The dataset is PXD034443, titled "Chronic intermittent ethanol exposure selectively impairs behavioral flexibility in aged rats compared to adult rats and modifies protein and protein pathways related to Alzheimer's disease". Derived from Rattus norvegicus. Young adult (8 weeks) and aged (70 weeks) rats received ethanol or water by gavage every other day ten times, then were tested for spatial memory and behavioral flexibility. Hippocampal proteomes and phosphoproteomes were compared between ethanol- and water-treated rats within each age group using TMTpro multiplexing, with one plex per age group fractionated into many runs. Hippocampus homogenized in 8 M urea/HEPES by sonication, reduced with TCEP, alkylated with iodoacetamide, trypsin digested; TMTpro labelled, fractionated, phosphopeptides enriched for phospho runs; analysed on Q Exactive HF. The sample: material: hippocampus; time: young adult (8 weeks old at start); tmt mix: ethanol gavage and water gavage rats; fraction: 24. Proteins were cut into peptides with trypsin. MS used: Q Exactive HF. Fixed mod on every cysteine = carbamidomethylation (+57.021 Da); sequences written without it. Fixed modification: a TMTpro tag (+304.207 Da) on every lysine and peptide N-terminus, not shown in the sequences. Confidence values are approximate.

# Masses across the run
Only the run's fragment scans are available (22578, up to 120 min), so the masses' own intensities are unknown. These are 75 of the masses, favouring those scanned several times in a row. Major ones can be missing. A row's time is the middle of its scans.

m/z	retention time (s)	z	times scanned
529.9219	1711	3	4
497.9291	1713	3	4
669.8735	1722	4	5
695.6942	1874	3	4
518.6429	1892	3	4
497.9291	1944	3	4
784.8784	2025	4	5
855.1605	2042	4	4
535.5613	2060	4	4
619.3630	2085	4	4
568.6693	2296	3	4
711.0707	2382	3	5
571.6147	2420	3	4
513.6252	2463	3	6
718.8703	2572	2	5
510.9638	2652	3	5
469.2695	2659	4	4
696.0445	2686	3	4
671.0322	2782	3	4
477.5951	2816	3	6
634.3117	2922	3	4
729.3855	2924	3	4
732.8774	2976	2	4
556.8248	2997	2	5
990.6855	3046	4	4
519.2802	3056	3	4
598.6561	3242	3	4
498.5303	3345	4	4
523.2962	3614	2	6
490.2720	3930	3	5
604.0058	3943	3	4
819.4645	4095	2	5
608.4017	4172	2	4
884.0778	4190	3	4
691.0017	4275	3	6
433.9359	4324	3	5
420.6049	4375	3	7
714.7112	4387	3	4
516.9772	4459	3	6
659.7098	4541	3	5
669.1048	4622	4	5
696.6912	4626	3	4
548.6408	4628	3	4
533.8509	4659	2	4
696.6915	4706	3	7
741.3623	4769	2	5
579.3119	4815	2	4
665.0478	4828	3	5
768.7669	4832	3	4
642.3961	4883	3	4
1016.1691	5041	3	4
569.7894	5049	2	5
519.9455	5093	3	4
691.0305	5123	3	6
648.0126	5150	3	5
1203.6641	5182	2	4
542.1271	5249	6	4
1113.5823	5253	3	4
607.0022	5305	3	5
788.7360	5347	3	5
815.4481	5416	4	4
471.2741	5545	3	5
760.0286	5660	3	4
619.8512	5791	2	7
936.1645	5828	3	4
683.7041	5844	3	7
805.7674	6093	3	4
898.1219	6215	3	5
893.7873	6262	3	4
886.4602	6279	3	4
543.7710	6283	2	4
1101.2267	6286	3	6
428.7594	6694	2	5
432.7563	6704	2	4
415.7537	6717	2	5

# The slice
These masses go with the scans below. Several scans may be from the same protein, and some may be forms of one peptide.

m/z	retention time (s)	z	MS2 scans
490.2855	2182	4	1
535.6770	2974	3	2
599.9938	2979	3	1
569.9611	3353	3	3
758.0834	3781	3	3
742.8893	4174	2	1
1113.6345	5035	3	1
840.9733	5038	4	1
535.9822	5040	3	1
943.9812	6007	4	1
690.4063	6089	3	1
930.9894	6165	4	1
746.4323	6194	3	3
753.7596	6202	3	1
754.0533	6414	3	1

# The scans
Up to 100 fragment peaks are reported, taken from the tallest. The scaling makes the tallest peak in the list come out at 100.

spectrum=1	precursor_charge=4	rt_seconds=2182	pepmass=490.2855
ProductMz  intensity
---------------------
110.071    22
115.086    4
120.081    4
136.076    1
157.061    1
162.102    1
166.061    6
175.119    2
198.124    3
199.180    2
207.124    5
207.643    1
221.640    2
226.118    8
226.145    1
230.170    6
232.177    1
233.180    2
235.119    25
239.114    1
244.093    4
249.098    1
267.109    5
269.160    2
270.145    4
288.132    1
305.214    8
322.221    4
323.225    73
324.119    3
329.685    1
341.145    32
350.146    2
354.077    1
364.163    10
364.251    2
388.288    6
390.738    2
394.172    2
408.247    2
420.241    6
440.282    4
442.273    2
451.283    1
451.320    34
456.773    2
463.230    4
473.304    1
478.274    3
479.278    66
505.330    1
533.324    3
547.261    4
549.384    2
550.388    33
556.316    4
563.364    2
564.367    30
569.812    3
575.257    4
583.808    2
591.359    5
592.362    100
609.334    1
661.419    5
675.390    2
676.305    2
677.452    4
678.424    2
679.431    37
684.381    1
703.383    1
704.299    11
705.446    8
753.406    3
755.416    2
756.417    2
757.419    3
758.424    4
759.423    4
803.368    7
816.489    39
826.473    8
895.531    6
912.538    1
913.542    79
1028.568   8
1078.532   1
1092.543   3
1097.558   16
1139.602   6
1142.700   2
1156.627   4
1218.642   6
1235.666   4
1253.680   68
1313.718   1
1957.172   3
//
Labelled peaks: imm(H) at 110.07; internal PQ-CO at 198.12; internal PH-CO at 207.12; internal PQ at 226.12; internal PH at 235.12; internal HE-CO at 239.11; internal QD at 244.09; internal HE-H2O at 249.10; internal HE at 267.11; tag ion at 305.21; internal PQD at 341.15; internal DPH at 350.15; internal PHE at 364.16; a1 at 364.25; a2 at 451.28; y1 at 451.32; internal PHEV at 463.23; b2 at 479.28; y2 at 550.39; a3 at 564.37; y7-H2O²⁺ at 569.81; internal PQDPH at 575.26; b3 at 592.36; y3-H2O at 661.42; a4 at 677.45; y3 at 679.43; internal PQDPHE at 704.30; b4 at 705.45; y4 at 816.49; y5-H2O at 895.53; b6-H2O at 912.54; y5 at 913.54; y6 at 1028.57; y7-NH3 at 1139.60; y7 at 1156.63; y8-H2O at 1235.67; y8 at 1253.68
Proposed peptide: SSIIPQDPHEVK
Est. probability: 0.99
From: Dmx-like 2 (Dmxl2, F1M3W5)

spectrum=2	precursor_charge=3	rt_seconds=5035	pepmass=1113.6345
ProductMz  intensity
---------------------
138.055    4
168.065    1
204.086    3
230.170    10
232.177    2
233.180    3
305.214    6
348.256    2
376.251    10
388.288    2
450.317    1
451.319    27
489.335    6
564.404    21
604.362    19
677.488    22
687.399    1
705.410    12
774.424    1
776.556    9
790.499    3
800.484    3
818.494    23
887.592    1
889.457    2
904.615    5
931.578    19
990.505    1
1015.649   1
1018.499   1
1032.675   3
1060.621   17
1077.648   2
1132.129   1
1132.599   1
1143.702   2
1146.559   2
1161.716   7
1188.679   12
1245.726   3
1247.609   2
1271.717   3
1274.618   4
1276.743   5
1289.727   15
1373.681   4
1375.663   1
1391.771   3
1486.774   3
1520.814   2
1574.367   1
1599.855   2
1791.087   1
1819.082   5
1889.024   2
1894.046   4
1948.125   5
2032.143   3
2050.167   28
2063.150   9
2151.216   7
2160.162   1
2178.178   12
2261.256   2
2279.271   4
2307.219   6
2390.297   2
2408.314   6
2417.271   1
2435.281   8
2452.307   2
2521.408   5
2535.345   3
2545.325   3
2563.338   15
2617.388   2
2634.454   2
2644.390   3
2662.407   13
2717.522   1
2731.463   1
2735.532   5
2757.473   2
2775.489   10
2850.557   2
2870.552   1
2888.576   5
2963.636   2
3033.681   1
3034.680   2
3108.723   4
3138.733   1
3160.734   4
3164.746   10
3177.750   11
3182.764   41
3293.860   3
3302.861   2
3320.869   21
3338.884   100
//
Labelled peaks: tag ion at 305.21; a1 at 348.26; b1 at 376.25; y1 at 451.32; b2 at 489.34; y2 at 564.40; b3 at 604.36; y3 at 677.49; b4-H2O at 687.40; b4 at 705.41; y4 at 776.56; a5 at 790.50; b5-H2O at 800.48; b5 at 818.49; y5-NH3 at 887.59; internal PKEDD at 889.46; y5 at 904.62; b6 at 931.58; y6-NH3 at 1015.65; internal PKEDDE at 1018.50; y6 at 1032.68; b7 at 1060.62; y7-H2O at 1143.70; y7 at 1161.72; b8 at 1188.68; b9-H2O at 1271.72; y8 at 1276.74; b9 at 1289.73; y9 at 1391.77; y10 at 1520.81; a11 at 1791.09; b11 at 1819.08; b12 at 1948.13; y12-H2O at 2032.14; y12 at 2050.17; b13 at 2063.15; y13 at 2151.22; b14-H2O at 2160.16; b14 at 2178.18; y14-H2O at 2261.26; y14 at 2279.27; b15 at 2307.22; y15-H2O at 2390.30; y15 at 2408.31; b16-H2O at 2417.27; b16 at 2435.28; y16 at 2521.41; a17 at 2535.35; b17-H2O at 2545.33; b17 at 2563.34; b18-H2O at 2644.39; b18 at 2662.41; y18-H2O at 2717.52; y18 at 2735.53; b19-H2O at 2757.47; b19 at 2775.49; y19 at 2850.56; b20-H2O at 2870.55; b20 at 2888.58; y20 at 2963.64; parent at 3338.88
Proposed peptide: ALDTLLEQTPKEDDEQQVIIK
Est. probability: 0.99
From: Dmx-like 2 (Dmxl2, F1M3W5)

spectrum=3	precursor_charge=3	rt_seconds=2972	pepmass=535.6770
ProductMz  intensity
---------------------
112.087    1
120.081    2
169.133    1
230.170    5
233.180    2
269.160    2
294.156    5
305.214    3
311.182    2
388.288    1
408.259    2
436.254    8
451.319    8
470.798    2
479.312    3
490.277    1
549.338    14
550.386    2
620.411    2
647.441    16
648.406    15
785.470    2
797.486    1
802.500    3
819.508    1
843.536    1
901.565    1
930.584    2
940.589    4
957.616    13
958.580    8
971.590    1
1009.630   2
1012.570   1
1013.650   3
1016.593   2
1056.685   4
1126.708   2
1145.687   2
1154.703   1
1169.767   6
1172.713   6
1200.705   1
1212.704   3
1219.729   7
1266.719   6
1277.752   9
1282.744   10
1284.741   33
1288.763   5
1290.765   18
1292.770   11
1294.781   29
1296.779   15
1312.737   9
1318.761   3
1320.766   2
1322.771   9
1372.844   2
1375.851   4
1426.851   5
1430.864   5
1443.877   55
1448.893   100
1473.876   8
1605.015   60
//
Labelled peaks: imm(R-NH3) at 112.09; tag ion at 305.21; a1 at 408.26; b1 at 436.25; y1 at 451.32; y6²⁺ at 479.31; b2 at 549.34; y2 at 550.39; a3 at 620.41; y3 at 647.44; b3 at 648.41; y5-NH3 at 843.54; a6 at 930.58; y6 at 957.62; b6 at 958.58; y7 at 1056.69; a8 at 1126.71; b8 at 1154.70; y8 at 1169.77; parent at 1605.02
Proposed peptide: MLVPGRPVK
Est. probability: 0.99
From: Dmx-like 2 (Dmxl2, F1M3W5)

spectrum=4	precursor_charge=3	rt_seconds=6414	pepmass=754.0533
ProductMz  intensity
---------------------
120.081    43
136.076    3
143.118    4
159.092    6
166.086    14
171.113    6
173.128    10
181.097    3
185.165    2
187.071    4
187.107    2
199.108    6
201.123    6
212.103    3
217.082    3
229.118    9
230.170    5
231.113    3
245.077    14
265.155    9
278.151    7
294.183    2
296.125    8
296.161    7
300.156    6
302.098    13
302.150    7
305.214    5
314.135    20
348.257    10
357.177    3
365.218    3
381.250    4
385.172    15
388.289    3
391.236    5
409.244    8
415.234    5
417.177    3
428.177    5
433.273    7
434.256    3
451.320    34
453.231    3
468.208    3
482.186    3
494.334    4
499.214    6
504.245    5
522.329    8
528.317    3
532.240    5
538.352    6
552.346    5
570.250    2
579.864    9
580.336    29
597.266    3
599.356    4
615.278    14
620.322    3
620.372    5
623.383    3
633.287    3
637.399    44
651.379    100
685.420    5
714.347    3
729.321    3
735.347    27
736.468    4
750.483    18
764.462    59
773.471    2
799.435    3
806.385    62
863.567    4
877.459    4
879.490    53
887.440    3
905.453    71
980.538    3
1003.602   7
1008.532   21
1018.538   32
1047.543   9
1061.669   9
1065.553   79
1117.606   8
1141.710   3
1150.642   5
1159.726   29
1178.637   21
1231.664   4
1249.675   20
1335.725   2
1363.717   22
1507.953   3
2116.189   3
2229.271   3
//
Labelled peaks: imm(F) at 120.08; internal GL-CO at 143.12; y1 at 166.09; internal GL at 171.11; internal TV-CO at 173.13; internal PT-H2O at 181.10; internal EG at 187.07; internal PT at 199.11; internal TV at 201.12; internal NP at 212.10; internal TD at 217.08; internal LD at 229.12; internal DE at 245.08; y2 at 265.16; internal PTD-H2O at 296.13; internal ALD at 300.16; internal DEG at 302.10; tag ion at 305.21; internal PTD at 314.14; a1 at 348.26; internal PTDA at 385.17; internal NPTD at 428.18; b2 at 433.27; internal PTDAF at 532.24; a3 at 552.35; b3 at 580.34; a4 at 623.38; internal PTDAFT at 633.29; b4 at 651.38; a5 at 736.47; b5 at 764.46; b6 at 879.49; a7 at 980.54; b7 at 1008.53; b8-H2O at 1047.54; b8 at 1065.55; a9 at 1150.64; b9 at 1178.64; b10-H2O at 1231.66; b10 at 1249.68; a11 at 1335.73; b11 at 1363.72
Proposed peptide: AGFALDEGLANPTDAFTVF
Est. probability: 0.99
From: Aminoacylase-1A (Acy1a, Q6AYS7) (or a close relative)

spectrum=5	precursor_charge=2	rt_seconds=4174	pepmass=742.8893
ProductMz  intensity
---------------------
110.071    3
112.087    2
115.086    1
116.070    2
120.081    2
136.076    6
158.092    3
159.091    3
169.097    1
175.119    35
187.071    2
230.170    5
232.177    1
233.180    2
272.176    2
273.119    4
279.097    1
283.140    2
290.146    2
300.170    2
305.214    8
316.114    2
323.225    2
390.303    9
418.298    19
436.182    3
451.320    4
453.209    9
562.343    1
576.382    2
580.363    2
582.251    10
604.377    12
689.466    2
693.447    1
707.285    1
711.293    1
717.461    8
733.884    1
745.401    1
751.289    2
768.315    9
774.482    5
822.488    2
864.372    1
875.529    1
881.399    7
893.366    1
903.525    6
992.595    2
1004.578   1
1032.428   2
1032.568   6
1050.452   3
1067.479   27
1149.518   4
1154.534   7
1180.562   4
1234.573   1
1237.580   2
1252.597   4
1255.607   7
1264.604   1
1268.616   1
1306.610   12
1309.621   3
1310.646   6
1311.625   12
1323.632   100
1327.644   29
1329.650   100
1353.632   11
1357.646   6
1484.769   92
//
Labelled peaks: imm(R-NH3) at 112.09; imm(Y) at 136.08; y1-NH3 at 158.09; imm(W) at 159.09; y1 at 175.12; y2-NH3 at 273.12; y2 at 290.15; tag ion at 305.21; internal GEE at 316.11; a1 at 390.30; b1 at 418.30; y3-NH3 at 436.18; y3 at 453.21; a2 at 576.38; y4 at 582.25; b2 at 604.38; a3 at 689.47; y5 at 711.29; b3 at 717.46; parent-H2O²⁺ at 733.88; y6-NH3 at 751.29; y6 at 768.32; b4 at 774.48; y7-NH3 at 864.37; a5 at 875.53; y7 at 881.40; b5 at 903.53; a6 at 1004.58; b6 at 1032.57; y8-NH3 at 1050.45; y8 at 1067.48; b8 at 1310.65; parent at 1484.77
Proposed peptide: IWIGEEYDR
Est. probability: 0.99
From: Dmx-like 2 (Dmxl2, F1M3W5)

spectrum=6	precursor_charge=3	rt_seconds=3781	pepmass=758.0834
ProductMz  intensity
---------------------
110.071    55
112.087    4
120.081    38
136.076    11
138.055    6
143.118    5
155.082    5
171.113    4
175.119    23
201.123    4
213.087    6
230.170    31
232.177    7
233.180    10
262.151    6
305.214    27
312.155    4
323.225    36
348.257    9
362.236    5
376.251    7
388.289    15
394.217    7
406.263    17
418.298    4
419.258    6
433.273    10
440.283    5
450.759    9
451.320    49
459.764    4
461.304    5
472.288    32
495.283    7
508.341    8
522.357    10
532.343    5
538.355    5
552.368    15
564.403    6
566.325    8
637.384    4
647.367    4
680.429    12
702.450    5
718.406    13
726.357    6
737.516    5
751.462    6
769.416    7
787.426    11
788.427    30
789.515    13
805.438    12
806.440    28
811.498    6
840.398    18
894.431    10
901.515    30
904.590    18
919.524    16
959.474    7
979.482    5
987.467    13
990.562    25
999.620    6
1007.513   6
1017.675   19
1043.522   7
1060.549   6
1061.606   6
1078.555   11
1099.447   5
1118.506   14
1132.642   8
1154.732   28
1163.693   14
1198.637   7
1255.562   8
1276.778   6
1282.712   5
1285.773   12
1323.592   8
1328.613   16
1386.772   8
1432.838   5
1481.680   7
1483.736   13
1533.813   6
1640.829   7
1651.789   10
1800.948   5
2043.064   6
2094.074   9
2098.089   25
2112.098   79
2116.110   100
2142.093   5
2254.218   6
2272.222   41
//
Labelled peaks: imm(H) at 110.07; imm(R-NH3) at 112.09; imm(F) at 120.08; y1 at 175.12; y2 at 262.15; tag ion at 305.21; b1 at 362.24; b2 at 419.26; y4 at 472.29; b3 at 566.33; b4 at 726.36; b5 at 840.40; y5 at 904.59; a6 at 959.47; b6 at 987.47; y6 at 1017.68; b7 at 1118.51; y7 at 1154.73; b8 at 1255.56; y8 at 1285.77; y9 at 1432.84; b10 at 1800.95; parent at 2272.22
Proposed peptide: GGFCNFMHLKPISR
Est. probability: 0.99
From: U2 small nuclear RNA auxiliary factor 1 (U2af1, A0A8I5ZV21)

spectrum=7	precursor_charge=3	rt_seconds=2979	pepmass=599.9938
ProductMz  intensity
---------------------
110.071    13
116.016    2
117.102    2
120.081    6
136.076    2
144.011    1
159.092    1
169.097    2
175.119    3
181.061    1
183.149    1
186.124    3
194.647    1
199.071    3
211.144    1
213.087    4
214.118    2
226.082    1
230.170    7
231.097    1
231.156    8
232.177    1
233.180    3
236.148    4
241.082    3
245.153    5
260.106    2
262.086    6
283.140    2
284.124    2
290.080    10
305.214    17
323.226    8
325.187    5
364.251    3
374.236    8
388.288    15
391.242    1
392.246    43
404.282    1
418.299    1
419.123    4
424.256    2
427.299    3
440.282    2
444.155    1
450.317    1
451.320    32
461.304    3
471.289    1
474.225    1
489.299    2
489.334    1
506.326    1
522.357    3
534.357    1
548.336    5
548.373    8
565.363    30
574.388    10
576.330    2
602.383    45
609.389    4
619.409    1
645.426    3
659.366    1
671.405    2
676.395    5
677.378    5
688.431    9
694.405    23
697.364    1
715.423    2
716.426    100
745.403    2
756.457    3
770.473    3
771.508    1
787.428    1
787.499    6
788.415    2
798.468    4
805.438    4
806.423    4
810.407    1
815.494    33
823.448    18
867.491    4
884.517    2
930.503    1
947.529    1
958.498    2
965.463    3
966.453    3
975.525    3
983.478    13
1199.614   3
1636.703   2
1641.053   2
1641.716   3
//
Labelled peaks: internal PL-CO at 183.15; internal NV-CO at 186.12; internal PL at 211.14; internal NV at 214.12; internal VC at 260.11; internal CE-CO at 262.09; internal CE at 290.08; tag ion at 305.21; internal PLN at 325.19; a1 at 364.25; b1 at 392.25; internal CEE at 419.12; internal PLNV at 424.26; y1 at 451.32; a2 at 461.30; b2-H2O at 471.29; b2 at 489.30; y2-NH3 at 548.34; y2 at 565.36; a3 at 574.39; b3 at 602.38; y3-H2O at 676.40; y3-NH3 at 677.38; a4 at 688.43; y3 at 694.41; b4 at 716.43; a5 at 787.50; b5-NH3 at 798.47; y4-H2O at 805.44; y4-NH3 at 806.42; b5 at 815.49; y4 at 823.45; a6 at 947.53; b6-NH3 at 958.50; y5-H2O at 965.46; y5-NH3 at 966.45; b6 at 975.53; y5 at 983.48
Proposed peptide: SPLNVCEENK
Est. probability: 0.99
From: Krev interaction trapped protein 1 (Krit1, A6K277)

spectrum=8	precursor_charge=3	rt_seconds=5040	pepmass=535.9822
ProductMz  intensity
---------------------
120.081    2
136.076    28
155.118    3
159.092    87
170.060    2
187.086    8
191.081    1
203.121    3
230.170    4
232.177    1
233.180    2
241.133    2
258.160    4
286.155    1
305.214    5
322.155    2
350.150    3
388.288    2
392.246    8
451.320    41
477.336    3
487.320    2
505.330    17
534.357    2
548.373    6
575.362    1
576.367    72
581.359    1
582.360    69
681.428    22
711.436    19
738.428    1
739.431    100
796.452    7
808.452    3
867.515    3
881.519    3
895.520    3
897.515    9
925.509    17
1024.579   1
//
Labelled peaks: imm(Y) at 136.08; imm(W) at 159.09; internal WV-CO at 258.16; internal WV at 286.16; tag ion at 305.21; internal YW-CO at 322.16; internal YW at 350.15; b1 at 392.25; y1 at 451.32; a2 at 477.34; b2-H2O at 487.32; b2 at 505.33; a3 at 548.37; b3 at 576.37; y2 at 582.36; y3 at 681.43; a4 at 711.44; b4 at 739.43; y4 at 867.52; a5 at 897.52; b5 at 925.51; b6 at 1024.58
Proposed peptide: SLAYWVMK
Est. probability: 0.99
From: Dmx-like 2 (Dmxl2, F1M3W5)

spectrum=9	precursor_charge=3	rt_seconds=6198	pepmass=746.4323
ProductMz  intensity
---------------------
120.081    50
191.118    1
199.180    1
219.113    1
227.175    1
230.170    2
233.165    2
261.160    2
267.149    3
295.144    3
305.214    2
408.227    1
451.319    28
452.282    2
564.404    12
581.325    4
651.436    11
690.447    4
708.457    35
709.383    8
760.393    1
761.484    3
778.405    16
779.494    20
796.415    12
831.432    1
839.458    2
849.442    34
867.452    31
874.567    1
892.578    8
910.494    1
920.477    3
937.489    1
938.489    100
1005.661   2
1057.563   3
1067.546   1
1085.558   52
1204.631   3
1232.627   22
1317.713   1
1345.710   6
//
Labelled peaks: imm(F) at 120.08; internal AF-CO at 191.12; internal LL-CO at 199.18; internal AF at 219.11; internal LL at 227.18; internal FL-CO at 233.17; internal FL at 261.16; internal FF-CO at 267.15; internal FF at 295.14; tag ion at 305.21; internal FFL at 408.23; y1 at 451.32; b1 at 452.28; y2 at 564.40; b2 at 581.33; y3 at 651.44; y4-H2O at 690.45; y4 at 708.46; b3 at 709.38; y5-H2O at 761.48; b4-H2O at 778.41; y5 at 779.49; b4 at 796.42; a5 at 839.46; b5-H2O at 849.44; b5 at 867.45; y6-H2O at 874.57; y6 at 892.58; a6 at 910.49; b6-H2O at 920.48; b6 at 938.49; y7 at 1005.66; a7 at 1057.56; b7-H2O at 1067.55; b7 at 1085.56; a8 at 1204.63; b8 at 1232.63; a9 at 1317.71; b9 at 1345.71
Proposed peptide: FEQSAAFFLLAGSLK
Est. probability: 0.99
From: Dmx-like 2 (Dmxl2, F1M3W5)

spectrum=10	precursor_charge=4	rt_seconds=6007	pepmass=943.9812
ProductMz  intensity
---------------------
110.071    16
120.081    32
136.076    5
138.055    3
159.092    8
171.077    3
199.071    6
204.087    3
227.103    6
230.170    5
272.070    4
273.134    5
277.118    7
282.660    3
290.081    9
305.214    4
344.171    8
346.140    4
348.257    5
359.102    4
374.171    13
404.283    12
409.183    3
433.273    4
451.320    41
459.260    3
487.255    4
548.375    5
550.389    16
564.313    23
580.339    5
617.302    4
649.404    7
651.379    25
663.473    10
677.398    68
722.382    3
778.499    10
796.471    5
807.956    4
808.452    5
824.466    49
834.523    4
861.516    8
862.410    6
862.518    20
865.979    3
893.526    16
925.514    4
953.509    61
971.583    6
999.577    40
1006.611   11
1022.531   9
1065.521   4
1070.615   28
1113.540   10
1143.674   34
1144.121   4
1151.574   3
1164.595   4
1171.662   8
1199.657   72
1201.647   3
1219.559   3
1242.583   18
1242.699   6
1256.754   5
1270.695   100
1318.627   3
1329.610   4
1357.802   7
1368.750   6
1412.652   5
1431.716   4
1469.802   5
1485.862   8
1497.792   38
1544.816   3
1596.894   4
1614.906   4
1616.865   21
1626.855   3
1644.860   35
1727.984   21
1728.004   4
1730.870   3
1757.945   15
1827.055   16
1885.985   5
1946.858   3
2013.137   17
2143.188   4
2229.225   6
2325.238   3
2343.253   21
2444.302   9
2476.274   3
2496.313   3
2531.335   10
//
Labelled peaks: imm(H) at 110.07; imm(F) at 120.08; imm(W) at 159.09; internal EC-H2O at 272.07; internal FE at 277.12; internal EC at 290.08; tag ion at 305.21; b1 at 404.28; y1 at 451.32; y2 at 550.39; b2 at 564.31; a3 at 649.40; y3 at 663.47; b3 at 677.40; y4 at 778.50; a4 at 796.47; y11²⁺ at 807.96; y11²⁺ iso1 at 808.45; b4 at 824.47; y5 at 893.53; a5 at 925.51; b5 at 953.51; y6 at 1006.61; b6 at 1113.54; y7 at 1143.67; b7 at 1242.58; y8 at 1256.75; b8 at 1329.61; y9 at 1357.80; b9-H2O at 1412.65; y10 at 1485.86; y11-H2O at 1596.89; y11 at 1614.91; y12 at 1727.98; y13 at 1827.06; b14 at 1946.86; y14 at 2013.14; y16 at 2229.23; y18-H2O at 2325.24; y18 at 2343.25; y19 at 2444.30; y20 at 2531.34
Proposed peptide: VCIFECESTGGSEWVLEQTIHLDDLVK
Est. probability: 0.99
From: Dmx-like 2 (Dmxl2, F1M3W5)

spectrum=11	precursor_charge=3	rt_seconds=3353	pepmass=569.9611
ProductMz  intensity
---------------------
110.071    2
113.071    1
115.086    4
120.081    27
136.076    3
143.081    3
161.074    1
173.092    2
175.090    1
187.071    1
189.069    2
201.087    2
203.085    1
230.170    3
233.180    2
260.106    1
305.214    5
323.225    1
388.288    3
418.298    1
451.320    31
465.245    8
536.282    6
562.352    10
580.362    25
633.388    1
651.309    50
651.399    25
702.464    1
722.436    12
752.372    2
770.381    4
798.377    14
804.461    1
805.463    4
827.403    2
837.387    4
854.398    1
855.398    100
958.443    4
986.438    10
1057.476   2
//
Labelled peaks: internal AA-CO at 115.09; imm(F) at 120.08; internal AA at 143.08; internal GM-CO at 161.07; internal AE-CO at 173.09; internal MA-CO at 175.09; internal AD at 187.07; internal GM at 189.07; internal AE at 201.09; internal MA at 203.09; internal GMA at 260.11; tag ion at 305.21; y1 at 451.32; b1 at 465.25; b2 at 536.28; y2-H2O at 562.35; y2 at 580.36; y3-H2O at 633.39; b3 at 651.31; y3 at 651.40; y4 at 722.44; a4 at 770.38; b4 at 798.38; a5 at 827.40; b5-H2O at 837.39; b5 at 855.40; a6 at 958.44; b6 at 986.44; b7 at 1057.48
Proposed peptide: CADFGMAAEK
Est. probability: 0.99
From: Propionyl-CoA carboxylase beta chain, mitochondrial (Pccb, P07633)

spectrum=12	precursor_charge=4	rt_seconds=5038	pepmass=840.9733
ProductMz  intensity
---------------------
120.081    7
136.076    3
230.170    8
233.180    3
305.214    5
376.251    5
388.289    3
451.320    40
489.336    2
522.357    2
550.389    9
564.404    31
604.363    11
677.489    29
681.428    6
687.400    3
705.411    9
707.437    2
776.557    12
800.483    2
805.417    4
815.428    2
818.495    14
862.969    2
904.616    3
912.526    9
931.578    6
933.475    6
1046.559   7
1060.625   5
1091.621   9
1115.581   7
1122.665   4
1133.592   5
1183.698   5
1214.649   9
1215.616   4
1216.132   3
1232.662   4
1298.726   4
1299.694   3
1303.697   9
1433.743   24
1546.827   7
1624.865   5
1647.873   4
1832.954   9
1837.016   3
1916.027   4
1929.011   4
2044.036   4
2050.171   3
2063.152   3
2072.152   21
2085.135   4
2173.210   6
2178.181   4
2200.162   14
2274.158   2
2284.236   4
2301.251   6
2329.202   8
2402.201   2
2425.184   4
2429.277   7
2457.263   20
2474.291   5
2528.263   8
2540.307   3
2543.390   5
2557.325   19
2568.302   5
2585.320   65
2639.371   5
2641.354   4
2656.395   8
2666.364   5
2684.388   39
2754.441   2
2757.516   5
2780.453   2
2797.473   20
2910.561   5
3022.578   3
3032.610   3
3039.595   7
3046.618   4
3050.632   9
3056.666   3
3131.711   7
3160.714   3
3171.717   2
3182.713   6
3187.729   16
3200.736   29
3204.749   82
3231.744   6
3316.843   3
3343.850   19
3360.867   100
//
Labelled peaks: none
Proposed peptide: not identified

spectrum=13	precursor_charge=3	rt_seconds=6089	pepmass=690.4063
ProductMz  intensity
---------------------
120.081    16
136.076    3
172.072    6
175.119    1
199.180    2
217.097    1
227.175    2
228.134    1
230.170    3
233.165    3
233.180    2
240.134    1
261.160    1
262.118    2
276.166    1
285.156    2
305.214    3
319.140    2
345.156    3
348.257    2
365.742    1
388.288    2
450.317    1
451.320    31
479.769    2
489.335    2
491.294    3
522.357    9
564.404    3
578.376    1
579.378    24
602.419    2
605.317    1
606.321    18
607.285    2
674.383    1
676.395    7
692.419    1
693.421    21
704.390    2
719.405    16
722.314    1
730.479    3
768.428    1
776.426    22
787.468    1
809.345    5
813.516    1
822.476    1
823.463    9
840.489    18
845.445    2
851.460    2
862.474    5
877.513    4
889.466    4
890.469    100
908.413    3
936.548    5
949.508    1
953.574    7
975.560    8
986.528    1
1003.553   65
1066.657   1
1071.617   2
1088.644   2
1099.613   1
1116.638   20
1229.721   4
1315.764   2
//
Labelled peaks: imm(F) at 120.08; internal GN at 172.07; internal LL-CO at 199.18; internal LL at 227.18; internal NL at 228.13; internal LF-CO at 233.17; internal LF at 261.16; internal FN at 262.12; internal LGN at 285.16; tag ion at 305.21; internal FNG at 319.14; y1 at 451.32; b1 at 491.29; y2 at 522.36; y3 at 579.38; b2 at 606.32; y4-NH3 at 676.40; y4 at 693.42; b3 at 719.41; b4 at 776.43; y5-NH3 at 823.46; y5 at 840.49; a5 at 862.47; b5 at 890.47; y6-NH3 at 936.55; y6 at 953.57; a6 at 975.56; b6-NH3 at 986.53; b6 at 1003.55; y7 at 1066.66; a7 at 1088.64; b7-NH3 at 1099.61; b7 at 1116.64; b8 at 1229.72
Proposed peptide: WDLGNLLLFNGAK
Est. probability: 0.99
From: Lysosomal-trafficking regulator (Lyst, A0A8I6B436)

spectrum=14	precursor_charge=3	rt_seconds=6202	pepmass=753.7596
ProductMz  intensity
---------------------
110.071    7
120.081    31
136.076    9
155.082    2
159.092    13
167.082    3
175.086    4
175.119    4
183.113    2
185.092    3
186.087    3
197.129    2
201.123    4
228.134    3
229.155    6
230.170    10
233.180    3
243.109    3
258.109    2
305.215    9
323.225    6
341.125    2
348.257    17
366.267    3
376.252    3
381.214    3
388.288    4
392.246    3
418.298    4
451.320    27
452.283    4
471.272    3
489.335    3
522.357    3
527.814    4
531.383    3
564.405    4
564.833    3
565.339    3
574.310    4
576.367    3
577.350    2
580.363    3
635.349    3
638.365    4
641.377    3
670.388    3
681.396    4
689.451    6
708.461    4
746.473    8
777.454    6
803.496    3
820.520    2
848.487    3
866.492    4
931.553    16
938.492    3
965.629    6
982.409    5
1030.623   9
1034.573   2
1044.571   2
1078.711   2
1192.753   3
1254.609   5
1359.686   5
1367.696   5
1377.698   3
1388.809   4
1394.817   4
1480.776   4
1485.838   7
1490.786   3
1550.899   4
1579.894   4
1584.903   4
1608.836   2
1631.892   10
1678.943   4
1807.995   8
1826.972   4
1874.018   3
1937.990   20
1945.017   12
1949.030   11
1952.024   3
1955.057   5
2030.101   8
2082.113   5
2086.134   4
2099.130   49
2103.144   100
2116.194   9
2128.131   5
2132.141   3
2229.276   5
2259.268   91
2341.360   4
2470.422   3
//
Labelled peaks: none
Proposed peptide: unassigned

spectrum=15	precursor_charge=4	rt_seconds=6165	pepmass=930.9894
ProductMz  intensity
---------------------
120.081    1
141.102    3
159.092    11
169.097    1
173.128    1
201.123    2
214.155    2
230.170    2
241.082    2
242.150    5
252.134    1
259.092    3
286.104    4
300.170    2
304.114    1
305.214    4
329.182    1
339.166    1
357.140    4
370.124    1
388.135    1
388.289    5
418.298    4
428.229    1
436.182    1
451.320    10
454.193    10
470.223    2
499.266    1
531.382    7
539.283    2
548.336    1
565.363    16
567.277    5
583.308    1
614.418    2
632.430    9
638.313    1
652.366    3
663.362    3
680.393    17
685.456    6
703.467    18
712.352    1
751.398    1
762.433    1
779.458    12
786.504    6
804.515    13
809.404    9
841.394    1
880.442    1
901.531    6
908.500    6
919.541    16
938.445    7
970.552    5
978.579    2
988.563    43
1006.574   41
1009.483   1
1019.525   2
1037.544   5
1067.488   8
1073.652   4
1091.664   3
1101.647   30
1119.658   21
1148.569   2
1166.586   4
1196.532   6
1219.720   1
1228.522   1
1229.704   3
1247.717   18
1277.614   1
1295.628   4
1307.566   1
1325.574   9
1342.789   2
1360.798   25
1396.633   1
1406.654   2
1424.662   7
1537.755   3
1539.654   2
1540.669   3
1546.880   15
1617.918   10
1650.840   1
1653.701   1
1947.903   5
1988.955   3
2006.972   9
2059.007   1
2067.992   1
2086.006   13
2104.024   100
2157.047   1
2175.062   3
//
Labelled peaks: internal AP-CO at 141.10; imm(W) at 159.09; internal AP at 169.10; internal SI-CO at 173.13; internal SI at 201.12; internal IQ-CO at 214.16; internal EE-H2O at 241.08; internal IQ at 242.15; internal PPG at 252.13; internal EE at 259.09; internal TDS-H2O at 286.10; internal LW at 300.17; internal TDS at 304.11; tag ion at 305.21; internal SIQ at 329.18; internal PPGS at 339.17; internal PGSD at 357.14; internal EEE-H2O at 370.12; internal EEE at 388.14; b1 at 418.30; internal QLW at 428.23; y1 at 451.32; internal PPGSD at 454.19; internal PGSDI at 470.22; internal QLWA at 499.27; b2 at 531.38; y2-NH3 at 548.34; y2 at 565.36; internal PPGSDI at 567.28; internal PGSDIL at 583.31; b3-H2O at 614.42; b3 at 632.43; y3-NH3 at 663.36; y3 at 680.39; b4-H2O at 685.46; b4 at 703.47; y4-NH3 at 762.43; y4 at 779.46; b5-H2O at 786.50; b5 at 804.52; b6-H2O at 901.53; y5 at 908.50; b6 at 919.54; a7 at 978.58; b7-H2O at 988.56; b7 at 1006.57; y6-H2O at 1019.53; y6 at 1037.54; a8 at 1091.66; b8-H2O at 1101.65; b8 at 1119.66; y7-H2O at 1148.57; y7 at 1166.59; a9 at 1219.72; b9-H2O at 1229.70; b9 at 1247.72; y8-H2O at 1277.61; y8 at 1295.63; b10-H2O at 1342.79; b10 at 1360.80; y9-H2O at 1406.65; y9 at 1424.66; y10 at 1537.76; b11 at 1546.88; b12 at 1617.92; y11 at 1650.84; y15-H2O at 1988.96; y15 at 2006.97; y16-H2O at 2086.01; y16 at 2104.02; y17-H2O at 2157.05; y17 at 2175.06
Proposed peptide: LLTATDSIQLWAPPGSDILEEEEEVDNK
Est. probability: 0.99
From: Dmx-like 2 (Dmxl2, F1M3W5)

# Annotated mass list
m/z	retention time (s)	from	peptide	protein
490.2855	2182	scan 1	SSIIPQDPHEVK	Dmxl2
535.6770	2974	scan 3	MLVPGRPVK	Dmxl2
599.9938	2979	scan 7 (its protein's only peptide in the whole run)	SPLNVCEENK	Krit1 (rests on one peptide)
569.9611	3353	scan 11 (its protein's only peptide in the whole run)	CADFGMAAEK	Pccb (rests on one peptide)
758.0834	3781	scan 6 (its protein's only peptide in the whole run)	GGFCNFMHLKPISR	U2af1 (rests on one peptide)
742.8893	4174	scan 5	IWIGEEYDR	Dmxl2
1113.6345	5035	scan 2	ALDTLLEQTPKEDDEQQVIIK	Dmxl2
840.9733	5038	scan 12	unlabelled	-
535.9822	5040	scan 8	SLAYWVMK	Dmxl2
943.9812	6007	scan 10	VCIFECESTGGSEWVLEQTIHLDDLVK	Dmxl2
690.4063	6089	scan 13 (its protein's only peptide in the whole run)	WDLGNLLLFNGAK	Lyst (rests on one peptide)
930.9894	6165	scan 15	LLTATDSIQLWAPPGSDILEEEEEVDNK	Dmxl2
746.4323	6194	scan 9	FEQSAAFFLLAGSLK	Dmxl2
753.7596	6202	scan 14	unlabelled	-
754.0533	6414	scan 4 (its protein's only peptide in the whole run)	AGFALDEGLANPTDAFTVF	Acy1a (or a close relative) (rests on one peptide)

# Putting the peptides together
- Scans 1, 2, 3, 5, 8, 9, 10 and 15: 8 peptides of Dmx-like 2 (Dmxl2, F1M3W5). These scans cover residues 125-152, 205-216, 1106-1132, 1722-1736, 1800-1807, 1812-1832, 2421-2429 and 2719-2727 of its 3056 residues.